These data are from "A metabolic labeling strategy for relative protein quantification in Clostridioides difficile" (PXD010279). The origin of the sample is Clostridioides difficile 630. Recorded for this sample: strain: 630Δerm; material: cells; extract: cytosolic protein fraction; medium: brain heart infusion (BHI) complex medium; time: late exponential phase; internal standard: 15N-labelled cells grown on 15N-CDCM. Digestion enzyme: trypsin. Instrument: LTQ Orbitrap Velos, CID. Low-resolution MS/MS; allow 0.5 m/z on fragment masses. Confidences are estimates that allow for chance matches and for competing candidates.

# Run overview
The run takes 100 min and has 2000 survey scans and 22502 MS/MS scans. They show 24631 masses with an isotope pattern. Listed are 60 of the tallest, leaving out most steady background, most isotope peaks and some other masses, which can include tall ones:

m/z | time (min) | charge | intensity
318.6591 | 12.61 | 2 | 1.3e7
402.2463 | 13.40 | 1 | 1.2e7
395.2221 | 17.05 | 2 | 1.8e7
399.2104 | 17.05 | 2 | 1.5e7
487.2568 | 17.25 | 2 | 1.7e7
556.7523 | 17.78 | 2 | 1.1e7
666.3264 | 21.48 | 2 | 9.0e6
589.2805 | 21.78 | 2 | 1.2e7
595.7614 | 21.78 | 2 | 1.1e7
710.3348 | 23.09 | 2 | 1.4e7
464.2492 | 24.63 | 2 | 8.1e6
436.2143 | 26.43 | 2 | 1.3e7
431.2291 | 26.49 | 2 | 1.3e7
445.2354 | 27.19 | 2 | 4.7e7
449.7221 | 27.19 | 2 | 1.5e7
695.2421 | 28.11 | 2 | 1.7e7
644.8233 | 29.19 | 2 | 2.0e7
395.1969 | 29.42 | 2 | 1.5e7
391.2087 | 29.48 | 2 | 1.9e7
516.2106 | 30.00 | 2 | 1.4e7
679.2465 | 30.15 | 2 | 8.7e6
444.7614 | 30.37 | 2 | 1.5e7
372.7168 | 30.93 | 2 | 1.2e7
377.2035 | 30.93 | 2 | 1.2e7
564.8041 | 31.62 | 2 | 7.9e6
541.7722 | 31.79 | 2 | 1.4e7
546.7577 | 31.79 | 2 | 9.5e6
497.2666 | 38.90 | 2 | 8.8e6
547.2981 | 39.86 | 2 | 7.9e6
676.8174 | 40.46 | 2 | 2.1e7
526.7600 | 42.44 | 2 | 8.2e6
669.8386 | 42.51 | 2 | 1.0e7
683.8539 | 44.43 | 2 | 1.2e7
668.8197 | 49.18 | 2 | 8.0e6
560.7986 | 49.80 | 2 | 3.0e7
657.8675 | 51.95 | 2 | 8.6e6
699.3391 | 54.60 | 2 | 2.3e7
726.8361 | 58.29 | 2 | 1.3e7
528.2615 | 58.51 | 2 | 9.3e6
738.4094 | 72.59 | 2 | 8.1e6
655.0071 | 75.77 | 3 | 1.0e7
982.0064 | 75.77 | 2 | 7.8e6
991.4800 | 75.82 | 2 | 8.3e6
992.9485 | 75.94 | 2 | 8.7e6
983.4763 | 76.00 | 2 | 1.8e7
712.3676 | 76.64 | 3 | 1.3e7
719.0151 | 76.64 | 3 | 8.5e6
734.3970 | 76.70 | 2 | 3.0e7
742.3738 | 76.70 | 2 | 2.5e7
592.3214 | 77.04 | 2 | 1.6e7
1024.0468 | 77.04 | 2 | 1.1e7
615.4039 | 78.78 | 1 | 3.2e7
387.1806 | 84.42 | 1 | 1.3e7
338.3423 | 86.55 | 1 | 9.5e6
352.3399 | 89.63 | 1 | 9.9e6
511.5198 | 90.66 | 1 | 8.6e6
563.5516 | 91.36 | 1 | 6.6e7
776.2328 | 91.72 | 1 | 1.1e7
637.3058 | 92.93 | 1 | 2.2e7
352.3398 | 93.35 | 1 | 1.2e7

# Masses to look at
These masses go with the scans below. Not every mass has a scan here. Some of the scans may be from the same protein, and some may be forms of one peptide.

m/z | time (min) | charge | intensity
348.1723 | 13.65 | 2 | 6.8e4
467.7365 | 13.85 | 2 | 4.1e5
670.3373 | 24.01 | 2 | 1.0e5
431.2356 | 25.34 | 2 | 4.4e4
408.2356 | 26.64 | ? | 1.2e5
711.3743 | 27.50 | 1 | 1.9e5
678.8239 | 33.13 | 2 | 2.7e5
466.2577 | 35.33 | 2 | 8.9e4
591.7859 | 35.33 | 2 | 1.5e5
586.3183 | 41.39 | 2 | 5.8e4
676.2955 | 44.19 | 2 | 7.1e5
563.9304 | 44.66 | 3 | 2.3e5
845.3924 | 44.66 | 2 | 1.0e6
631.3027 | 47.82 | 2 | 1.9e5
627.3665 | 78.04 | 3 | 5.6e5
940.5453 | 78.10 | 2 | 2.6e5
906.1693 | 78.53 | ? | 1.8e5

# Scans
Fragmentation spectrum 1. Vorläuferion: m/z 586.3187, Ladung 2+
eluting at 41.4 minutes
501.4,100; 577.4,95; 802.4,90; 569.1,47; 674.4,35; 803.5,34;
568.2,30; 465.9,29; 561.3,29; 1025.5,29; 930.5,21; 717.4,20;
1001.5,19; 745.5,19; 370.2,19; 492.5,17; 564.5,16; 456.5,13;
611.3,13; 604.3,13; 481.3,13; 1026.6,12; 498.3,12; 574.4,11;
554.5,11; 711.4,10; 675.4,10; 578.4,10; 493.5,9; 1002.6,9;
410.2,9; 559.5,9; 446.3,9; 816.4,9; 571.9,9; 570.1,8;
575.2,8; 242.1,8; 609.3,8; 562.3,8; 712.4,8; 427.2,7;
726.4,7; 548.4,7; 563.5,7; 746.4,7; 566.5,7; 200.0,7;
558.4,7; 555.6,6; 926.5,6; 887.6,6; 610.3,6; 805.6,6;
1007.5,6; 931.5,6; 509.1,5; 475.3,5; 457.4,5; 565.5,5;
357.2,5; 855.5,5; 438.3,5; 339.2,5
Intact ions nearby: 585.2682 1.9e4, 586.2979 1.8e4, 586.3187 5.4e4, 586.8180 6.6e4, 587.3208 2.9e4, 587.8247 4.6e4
Fragment matches: 242.1 -> b3; 370.2 -> b4; 410.2 -> b5-NH3; 427.2 -> b5; 446.3 -> y4; 465.9 -> y9++; 481.3 -> b6-NH3; 498.3 -> b6; 501.4 -> y10++; 561.3 -> y5; 562.3 -> y5 isotope; 577.4 -> p-H2O++; 611.3 -> b7; 674.4 -> y6; 675.4 -> y6 isotope; 726.4 -> b8; 745.5 -> y7; 746.4 -> y7 isotope; 802.4 -> y8; 803.5 -> y8 isotope; 855.5 -> b9; 926.5 -> b10; 930.5 -> y9; 931.5 -> y9 isotope; 1001.5 -> y10; 1002.6 -> y10 isotope; 1007.5 -> b11-H2O; 1025.5 -> b11; 1026.6 -> b11 isotope
What it could be:
* GIAQGALDEAVK (very high)

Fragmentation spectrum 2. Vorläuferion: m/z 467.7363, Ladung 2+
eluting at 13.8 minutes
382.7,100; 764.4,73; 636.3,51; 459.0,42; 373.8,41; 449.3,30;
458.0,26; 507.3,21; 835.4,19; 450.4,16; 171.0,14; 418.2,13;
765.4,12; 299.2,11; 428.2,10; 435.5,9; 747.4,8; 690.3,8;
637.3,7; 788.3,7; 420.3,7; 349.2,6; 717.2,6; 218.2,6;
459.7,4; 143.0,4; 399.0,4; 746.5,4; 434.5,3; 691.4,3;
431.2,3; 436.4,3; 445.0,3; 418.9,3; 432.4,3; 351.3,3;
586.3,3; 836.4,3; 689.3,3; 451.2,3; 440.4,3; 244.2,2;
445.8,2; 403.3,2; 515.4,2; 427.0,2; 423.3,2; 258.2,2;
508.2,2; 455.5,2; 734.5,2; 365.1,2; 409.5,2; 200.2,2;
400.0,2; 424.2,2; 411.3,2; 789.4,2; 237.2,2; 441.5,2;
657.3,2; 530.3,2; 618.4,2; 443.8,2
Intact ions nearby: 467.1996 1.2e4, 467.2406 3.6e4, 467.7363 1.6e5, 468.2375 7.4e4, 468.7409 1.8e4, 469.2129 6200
Fragment matches: 171.0 -> b2; 200.2 -> y2-H2O; 218.2 -> y2; 299.2 -> b3; 349.2 -> y3; 373.8 -> y7-H2O++; 382.7 -> y7++; 403.3 -> y4-NH3; 418.2 -> y8++; 420.3 -> y4; 428.2 -> b4; 459.0 -> p-H2O++; 507.3 -> y5; 508.2 -> y5 isotope; 515.4 -> b5; 586.3 -> b6; 636.3 -> y6; 637.3 -> y6 isotope; 689.3 -> a7; 746.5 -> y7-H2O; 747.4 -> y7-NH3; 764.4 -> y7; 765.4 -> y7 isotope; 835.4 -> y8; 836.4 -> y8 isotope
What it could be:
* VAQESAMAK (very high)

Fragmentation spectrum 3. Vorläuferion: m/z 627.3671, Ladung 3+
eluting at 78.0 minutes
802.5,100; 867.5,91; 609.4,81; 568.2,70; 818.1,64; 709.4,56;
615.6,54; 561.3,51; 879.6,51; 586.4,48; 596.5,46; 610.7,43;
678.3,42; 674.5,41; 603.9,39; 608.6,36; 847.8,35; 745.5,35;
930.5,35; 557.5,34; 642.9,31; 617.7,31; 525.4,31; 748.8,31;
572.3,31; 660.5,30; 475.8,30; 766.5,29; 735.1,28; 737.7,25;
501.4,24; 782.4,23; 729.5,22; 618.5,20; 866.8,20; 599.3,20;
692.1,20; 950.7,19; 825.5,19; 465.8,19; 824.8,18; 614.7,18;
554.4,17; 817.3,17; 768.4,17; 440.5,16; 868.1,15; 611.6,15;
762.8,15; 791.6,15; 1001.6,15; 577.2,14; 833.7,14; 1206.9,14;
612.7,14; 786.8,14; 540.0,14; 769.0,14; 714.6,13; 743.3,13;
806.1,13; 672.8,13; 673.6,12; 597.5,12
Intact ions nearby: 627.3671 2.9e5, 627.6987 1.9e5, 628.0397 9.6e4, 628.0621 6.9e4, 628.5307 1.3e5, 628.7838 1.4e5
Relative to scan 1, the neutral mass is about 708.46 Da heavier. Shared peaks include scan 1's y5, y6, y7, y8, y9, y9++, y10 and y10++. Shifted by that mass: scan 1's b3 to 950.7 (b11 here), b6 to 1206.9 (b14 here).
Fragment matches: 440.5 -> b10++; 465.8 -> y9++; 475.8 -> b11++; 501.4 -> y10++; 525.4 -> b6; 540.0 -> b12++; 561.3 -> y5; 568.2 -> b13++; 586.4 -> y12++; 596.5 -> b7; 597.5 -> b7 isotope; 603.9 -> b14++; 642.9 -> y13++; 660.5 -> b15++; 674.5 -> y6; 678.3 -> y14++; 709.4 -> b8; 735.1 -> y15++; 745.5 -> y7; 766.5 -> b9; 782.4 -> b17++; 802.5 -> y8; 806.1 -> y17++; 818.1 -> b18++; 867.5 -> b19++; 879.6 -> b10; 930.5 -> y9; 950.7 -> b11; 1001.6 -> y10; 1206.9 -> b14
What it could be:
* IGVAALALGIAQGALDEAVK (very high)

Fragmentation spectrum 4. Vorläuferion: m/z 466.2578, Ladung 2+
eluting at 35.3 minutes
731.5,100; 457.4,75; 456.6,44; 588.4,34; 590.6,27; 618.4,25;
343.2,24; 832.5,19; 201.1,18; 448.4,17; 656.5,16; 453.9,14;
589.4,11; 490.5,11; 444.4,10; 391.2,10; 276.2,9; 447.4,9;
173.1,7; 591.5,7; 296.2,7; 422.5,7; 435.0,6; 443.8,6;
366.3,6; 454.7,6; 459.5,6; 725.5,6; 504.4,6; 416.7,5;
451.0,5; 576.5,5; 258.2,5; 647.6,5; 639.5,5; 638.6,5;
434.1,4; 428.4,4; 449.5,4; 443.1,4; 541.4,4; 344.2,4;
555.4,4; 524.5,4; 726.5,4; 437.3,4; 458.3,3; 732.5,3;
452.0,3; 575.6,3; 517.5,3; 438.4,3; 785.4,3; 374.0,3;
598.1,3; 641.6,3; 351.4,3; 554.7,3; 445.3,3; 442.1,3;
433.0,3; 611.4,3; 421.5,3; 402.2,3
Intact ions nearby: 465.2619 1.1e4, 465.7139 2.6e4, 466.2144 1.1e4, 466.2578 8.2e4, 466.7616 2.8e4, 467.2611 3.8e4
Fragment matches: 173.1 -> a2; 201.1 -> b2; 258.2 -> y2-H2O; 276.2 -> y2; 296.2 -> b3-H2O; 391.2 -> y3; 428.4 -> b4; 457.4 -> p-H2O++; 504.4 -> y4; 541.4 -> b5; 618.4 -> y5; 656.5 -> b6; 731.5 -> y6; 732.5 -> y6 isotope; 785.4 -> b7; 832.5 -> y7
What it could be:
* VTLNIDEK (very high)

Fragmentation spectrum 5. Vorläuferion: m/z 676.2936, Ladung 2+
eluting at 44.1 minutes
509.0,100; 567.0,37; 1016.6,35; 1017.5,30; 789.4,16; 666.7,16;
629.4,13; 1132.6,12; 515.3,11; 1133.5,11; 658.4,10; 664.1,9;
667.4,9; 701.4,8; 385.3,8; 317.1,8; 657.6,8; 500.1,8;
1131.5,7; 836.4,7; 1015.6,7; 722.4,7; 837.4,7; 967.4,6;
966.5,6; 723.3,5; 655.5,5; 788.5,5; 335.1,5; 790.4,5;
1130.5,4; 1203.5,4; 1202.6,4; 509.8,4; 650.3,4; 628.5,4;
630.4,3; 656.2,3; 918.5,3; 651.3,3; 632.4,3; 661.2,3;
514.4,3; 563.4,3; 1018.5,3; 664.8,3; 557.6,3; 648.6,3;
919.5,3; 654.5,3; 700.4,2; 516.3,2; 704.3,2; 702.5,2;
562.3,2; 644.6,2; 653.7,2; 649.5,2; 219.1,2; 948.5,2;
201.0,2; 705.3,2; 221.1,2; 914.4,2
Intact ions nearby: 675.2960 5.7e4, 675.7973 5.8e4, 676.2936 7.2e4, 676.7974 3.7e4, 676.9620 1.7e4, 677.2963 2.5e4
Fragment matches: no ion series assigned
What it could be: none found

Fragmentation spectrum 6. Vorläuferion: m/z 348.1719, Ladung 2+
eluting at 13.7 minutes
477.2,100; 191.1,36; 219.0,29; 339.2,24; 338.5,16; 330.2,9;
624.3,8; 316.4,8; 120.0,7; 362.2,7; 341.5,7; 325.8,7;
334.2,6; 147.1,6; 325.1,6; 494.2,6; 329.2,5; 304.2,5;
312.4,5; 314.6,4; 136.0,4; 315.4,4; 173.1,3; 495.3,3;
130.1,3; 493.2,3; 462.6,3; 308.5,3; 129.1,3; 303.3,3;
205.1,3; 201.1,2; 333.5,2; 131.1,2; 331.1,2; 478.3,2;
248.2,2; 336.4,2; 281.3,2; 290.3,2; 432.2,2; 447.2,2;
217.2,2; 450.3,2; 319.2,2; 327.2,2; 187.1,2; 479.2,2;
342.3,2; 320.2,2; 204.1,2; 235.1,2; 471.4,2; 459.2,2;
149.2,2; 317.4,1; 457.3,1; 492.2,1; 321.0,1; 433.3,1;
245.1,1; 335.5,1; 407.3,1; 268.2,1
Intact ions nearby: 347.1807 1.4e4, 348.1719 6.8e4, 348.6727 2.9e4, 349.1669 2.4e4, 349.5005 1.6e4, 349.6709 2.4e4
Fragment matches: 120.0 -> imm(F); 129.1 -> y1-H2O; 130.1 -> y1-NH3; 147.1 -> y1; 191.1 -> a2; 201.1 -> b2-H2O; 219.0 -> b2; 248.2 -> y2; 334.2 -> b3; 339.2 -> p-H2O++; 362.2 -> y4; 477.2 -> y5; 478.3 -> y5 isotope; 624.3 -> y6
What it could be:
* AFDGGTK (very high)

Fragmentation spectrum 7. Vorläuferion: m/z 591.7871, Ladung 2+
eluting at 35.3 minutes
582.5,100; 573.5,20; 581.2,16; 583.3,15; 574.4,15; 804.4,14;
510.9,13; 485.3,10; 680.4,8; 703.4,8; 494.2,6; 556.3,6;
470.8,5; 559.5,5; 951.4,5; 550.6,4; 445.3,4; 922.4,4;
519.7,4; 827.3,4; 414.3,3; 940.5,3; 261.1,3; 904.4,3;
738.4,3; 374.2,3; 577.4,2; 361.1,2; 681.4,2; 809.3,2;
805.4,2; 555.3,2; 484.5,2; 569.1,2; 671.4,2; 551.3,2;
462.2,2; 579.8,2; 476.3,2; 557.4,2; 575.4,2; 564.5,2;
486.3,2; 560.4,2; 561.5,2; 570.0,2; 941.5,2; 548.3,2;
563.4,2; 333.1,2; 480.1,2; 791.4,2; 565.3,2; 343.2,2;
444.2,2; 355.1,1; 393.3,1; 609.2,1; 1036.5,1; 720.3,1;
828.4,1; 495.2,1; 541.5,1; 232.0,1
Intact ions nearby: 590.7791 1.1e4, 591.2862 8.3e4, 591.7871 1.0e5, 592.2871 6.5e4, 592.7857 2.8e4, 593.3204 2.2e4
Fragment matches: 261.1 -> y2; 361.1 -> b4-H2O; 374.2 -> y3; 445.3 -> y4; 462.2 -> b5-H2O; 476.3 -> y8++; 510.9 -> y9-H2O++; 556.3 -> y5-H2O; 574.4 -> y5; 575.4 -> y5 isotope; 581.2 -> a6; 582.5 -> p-H2O++; 609.2 -> b6; 703.4 -> y6; 738.4 -> b7; 804.4 -> y7; 805.4 -> y7 isotope; 809.3 -> b8; 904.4 -> b9-H2O; 922.4 -> b9; 951.4 -> y8
What it could be:
* SGSFTEEALNK (very high)

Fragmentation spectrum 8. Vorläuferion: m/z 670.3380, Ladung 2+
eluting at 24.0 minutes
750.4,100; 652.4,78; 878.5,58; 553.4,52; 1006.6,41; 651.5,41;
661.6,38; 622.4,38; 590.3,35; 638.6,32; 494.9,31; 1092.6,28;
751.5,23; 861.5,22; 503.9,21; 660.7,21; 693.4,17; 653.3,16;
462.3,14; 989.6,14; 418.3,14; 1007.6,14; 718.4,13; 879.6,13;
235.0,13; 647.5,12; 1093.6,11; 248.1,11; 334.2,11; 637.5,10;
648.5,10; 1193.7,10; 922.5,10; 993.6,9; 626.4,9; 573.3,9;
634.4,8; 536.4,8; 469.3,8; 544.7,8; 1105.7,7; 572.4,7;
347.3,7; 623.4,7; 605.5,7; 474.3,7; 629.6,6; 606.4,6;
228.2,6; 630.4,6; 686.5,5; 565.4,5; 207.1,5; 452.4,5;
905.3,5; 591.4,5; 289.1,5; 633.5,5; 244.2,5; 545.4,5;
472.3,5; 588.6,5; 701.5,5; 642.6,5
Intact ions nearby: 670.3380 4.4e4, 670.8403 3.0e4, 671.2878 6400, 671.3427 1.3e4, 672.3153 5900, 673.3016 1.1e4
Fragment matches: 207.1 -> a2; 248.1 -> y2; 334.2 -> b3; 347.3 -> y3; 418.3 -> y4; 462.3 -> b4; 494.9 -> y10-H2O++; 503.9 -> y10++; 553.4 -> y11++; 565.4 -> y5; 572.4 -> b5-H2O; 573.3 -> b5-NH3; 590.3 -> b5; 591.4 -> b5 isotope; 605.5 -> y6-NH3; 622.4 -> y6; 623.4 -> y6 isotope; 647.5 -> b6; 661.6 -> p-H2O++; 693.4 -> y7; 701.5 -> b7-NH3; 718.4 -> b7; 750.4 -> y8; 751.5 -> y8 isotope; 861.5 -> y9-NH3; 878.5 -> y9; 879.6 -> y9 isotope; 922.5 -> b9; 989.6 -> y10-NH3; 993.6 -> b10; 1006.6 -> y10; 1007.6 -> y10 isotope; 1092.6 -> b11; 1093.6 -> b11 isotope; 1105.7 -> y11; 1193.7 -> b12
What it could be:
* YAVQQGAGM(+15.99)AVTK (very high)

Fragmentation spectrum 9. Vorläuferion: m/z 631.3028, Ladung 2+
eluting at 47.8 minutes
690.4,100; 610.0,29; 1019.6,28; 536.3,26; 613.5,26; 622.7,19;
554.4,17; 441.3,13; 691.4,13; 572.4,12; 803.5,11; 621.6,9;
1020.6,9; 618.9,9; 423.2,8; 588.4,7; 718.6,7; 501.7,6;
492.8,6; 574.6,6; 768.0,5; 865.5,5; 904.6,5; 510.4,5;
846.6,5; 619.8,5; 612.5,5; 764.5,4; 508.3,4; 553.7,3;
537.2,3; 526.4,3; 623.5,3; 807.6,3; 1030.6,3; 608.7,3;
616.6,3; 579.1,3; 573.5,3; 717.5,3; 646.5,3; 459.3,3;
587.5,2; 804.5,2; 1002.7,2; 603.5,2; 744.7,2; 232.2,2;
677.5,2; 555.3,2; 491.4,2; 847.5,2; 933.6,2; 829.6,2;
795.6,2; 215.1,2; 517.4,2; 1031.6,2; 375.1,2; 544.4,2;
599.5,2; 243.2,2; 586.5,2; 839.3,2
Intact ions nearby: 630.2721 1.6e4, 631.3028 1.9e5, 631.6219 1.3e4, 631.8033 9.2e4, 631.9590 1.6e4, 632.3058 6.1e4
Fragment matches: 243.2 -> b2; 441.3 -> b4-H2O; 459.3 -> b4; 544.4 -> a5; 554.4 -> b5-H2O; 555.3 -> b5-H2O isotope; 572.4 -> b5; 573.5 -> b5 isotope; 622.7 -> p-H2O++; 690.4 -> y6; 691.4 -> y6 isotope; 803.5 -> y7; 804.5 -> y7 isotope; 904.6 -> y8; 1019.6 -> y9; 1020.6 -> y9 isotope
What it could be:
* ELDTLPAEMDK (high)

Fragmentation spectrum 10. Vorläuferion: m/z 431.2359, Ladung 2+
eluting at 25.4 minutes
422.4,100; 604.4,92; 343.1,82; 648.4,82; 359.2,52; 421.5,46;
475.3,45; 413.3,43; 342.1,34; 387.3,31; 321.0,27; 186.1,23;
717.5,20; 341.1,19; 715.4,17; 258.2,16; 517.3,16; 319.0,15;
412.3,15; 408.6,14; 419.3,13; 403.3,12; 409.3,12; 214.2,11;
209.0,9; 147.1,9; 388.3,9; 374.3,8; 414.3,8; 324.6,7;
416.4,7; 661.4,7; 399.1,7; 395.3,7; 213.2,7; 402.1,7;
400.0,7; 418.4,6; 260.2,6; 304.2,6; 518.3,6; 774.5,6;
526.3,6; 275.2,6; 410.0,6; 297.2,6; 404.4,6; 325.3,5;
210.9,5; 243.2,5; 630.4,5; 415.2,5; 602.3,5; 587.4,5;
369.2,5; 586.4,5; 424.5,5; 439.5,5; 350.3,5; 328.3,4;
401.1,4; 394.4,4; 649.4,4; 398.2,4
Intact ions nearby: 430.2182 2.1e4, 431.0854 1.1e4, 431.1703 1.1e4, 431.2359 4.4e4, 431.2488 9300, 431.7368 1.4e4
Fragment matches: 147.1 -> y1; 258.2 -> b3; 260.2 -> y2; 359.2 -> y6++; 369.2 -> b4-H2O; 387.3 -> b4; 388.3 -> y3; 422.4 -> p-H2O++; 475.3 -> y4; 586.4 -> y5-H2O; 587.4 -> y5-NH3; 602.3 -> b6; 604.4 -> y5; 715.4 -> b7; 717.5 -> y6; 774.5 -> y7
What it could be:
* SGLESQIK (very high)

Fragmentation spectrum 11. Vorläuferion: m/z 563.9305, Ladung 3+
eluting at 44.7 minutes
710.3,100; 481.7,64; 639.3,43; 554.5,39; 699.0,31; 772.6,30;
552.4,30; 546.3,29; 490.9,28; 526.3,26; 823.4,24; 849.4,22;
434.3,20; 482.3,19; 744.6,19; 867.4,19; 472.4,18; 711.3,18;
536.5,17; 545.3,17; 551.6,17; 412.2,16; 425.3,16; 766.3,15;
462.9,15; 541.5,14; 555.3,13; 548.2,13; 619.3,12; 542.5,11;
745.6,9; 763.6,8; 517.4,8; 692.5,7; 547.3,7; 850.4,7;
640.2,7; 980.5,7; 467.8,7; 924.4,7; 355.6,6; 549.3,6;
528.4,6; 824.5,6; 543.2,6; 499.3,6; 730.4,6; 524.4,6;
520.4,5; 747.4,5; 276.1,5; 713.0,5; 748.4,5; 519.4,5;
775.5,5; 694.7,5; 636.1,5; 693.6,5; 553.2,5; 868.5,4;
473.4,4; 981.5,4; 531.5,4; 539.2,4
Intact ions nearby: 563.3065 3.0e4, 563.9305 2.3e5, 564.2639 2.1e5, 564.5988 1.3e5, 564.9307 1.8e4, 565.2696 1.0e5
Fragment matches: 276.1 -> b2; 355.6 -> y6++; 412.2 -> y7++; 425.3 -> b7-H2O++; 434.3 -> b7++; 462.9 -> y8++; 481.7 -> b8-H2O++; 490.9 -> b8++; 526.3 -> b9++; 536.5 -> y9++; 619.3 -> b5; 639.3 -> y5; 640.2 -> y5 isotope; 699.0 -> y12-H2O++; 710.3 -> y6; 711.3 -> y6 isotope; 766.3 -> b6; 772.6 -> b13++; 823.4 -> y7; 824.5 -> y7 isotope; 849.4 -> b7-H2O; 867.4 -> b7; 868.5 -> b7 isotope; 924.4 -> y8; 980.5 -> b8; 981.5 -> b8 isotope
What it could be:
* FQNTQFTIADM(+15.99)ETK (very high)

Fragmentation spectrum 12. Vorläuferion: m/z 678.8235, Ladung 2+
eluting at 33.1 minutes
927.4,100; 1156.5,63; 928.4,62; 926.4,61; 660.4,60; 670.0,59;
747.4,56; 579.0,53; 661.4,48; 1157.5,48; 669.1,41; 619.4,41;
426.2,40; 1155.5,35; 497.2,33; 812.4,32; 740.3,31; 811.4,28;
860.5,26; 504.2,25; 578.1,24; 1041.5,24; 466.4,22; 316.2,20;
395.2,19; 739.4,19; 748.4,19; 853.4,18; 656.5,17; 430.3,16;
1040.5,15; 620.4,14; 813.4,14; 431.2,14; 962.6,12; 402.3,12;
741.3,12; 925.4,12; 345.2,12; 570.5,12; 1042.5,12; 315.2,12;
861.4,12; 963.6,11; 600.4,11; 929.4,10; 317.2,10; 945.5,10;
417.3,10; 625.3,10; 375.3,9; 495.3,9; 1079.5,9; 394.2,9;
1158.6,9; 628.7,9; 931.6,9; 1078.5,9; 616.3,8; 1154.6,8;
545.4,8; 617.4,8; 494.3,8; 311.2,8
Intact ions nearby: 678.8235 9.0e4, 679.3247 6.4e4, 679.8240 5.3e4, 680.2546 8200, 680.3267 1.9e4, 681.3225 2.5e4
Fragment matches: 311.2 -> b3; 375.3 -> y3; 426.2 -> b4; 466.4 -> y8++; 497.2 -> b5; 504.2 -> y4; 619.4 -> y5; 620.4 -> y5 isotope; 670.0 -> p-H2O++; 747.4 -> y6; 748.4 -> y6 isotope; 853.4 -> b8; 860.5 -> y7; 861.4 -> y7 isotope; 931.6 -> y8
What it could be:
* (-17.03)-QAQDAIKDEAER (very high)

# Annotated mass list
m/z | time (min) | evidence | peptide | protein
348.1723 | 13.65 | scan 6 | AFDGGTK | Extracellular solute-binding protein (A0A9P3YPD4)
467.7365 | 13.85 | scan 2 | VAQESAMAK | acdB
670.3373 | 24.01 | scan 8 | YAVQQGAGM(+15.99)AVTK | Extracellular solute-binding protein (A0A9P3YPD4)
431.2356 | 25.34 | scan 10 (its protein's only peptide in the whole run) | SGLESQIK | cobQ (rests on one peptide)
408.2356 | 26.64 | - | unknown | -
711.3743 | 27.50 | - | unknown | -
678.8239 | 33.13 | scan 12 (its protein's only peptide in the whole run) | (-17.03)-QAQDAIKDEAER | rpsB (rests on one peptide)
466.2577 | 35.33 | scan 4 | VTLNIDEK | Extracellular solute-binding protein (A0A9P3YPD4)
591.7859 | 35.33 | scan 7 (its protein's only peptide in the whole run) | SGSFTEEALNK | pheA (rests on one peptide)
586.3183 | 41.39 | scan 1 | GIAQGALDEAVK | acdB
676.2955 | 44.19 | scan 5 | unknown | -
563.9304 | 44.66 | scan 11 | FQNTQFTIADM(+15.99)ETK | acdB
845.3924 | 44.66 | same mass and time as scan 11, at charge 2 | FQNTQFTIADM(+15.99)ETK | acdB
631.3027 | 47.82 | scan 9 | ELDTLPAEMDK | acdB
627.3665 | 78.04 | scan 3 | IGVAALALGIAQGALDEAVK | acdB
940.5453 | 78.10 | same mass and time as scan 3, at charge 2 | IGVAALALGIAQGALDEAVK | acdB
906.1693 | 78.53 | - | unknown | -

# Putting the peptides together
- Scans 1, 2, 3, 9 and 11: 5 peptides of Acyl-CoA dehydrogenase, short-chain specific (acdB, Q188I5). These scans cover residues 21-31, 242-261, 276-289 and 310-318 of its 377 residues.
- Scans 4, 6 and 8: 3 peptides of Extracellular solute-binding protein (KRQ00_001591, A0A9P3YPD4). These scans cover residues 244-251, 328-340 and 420-426 of its 486 residues.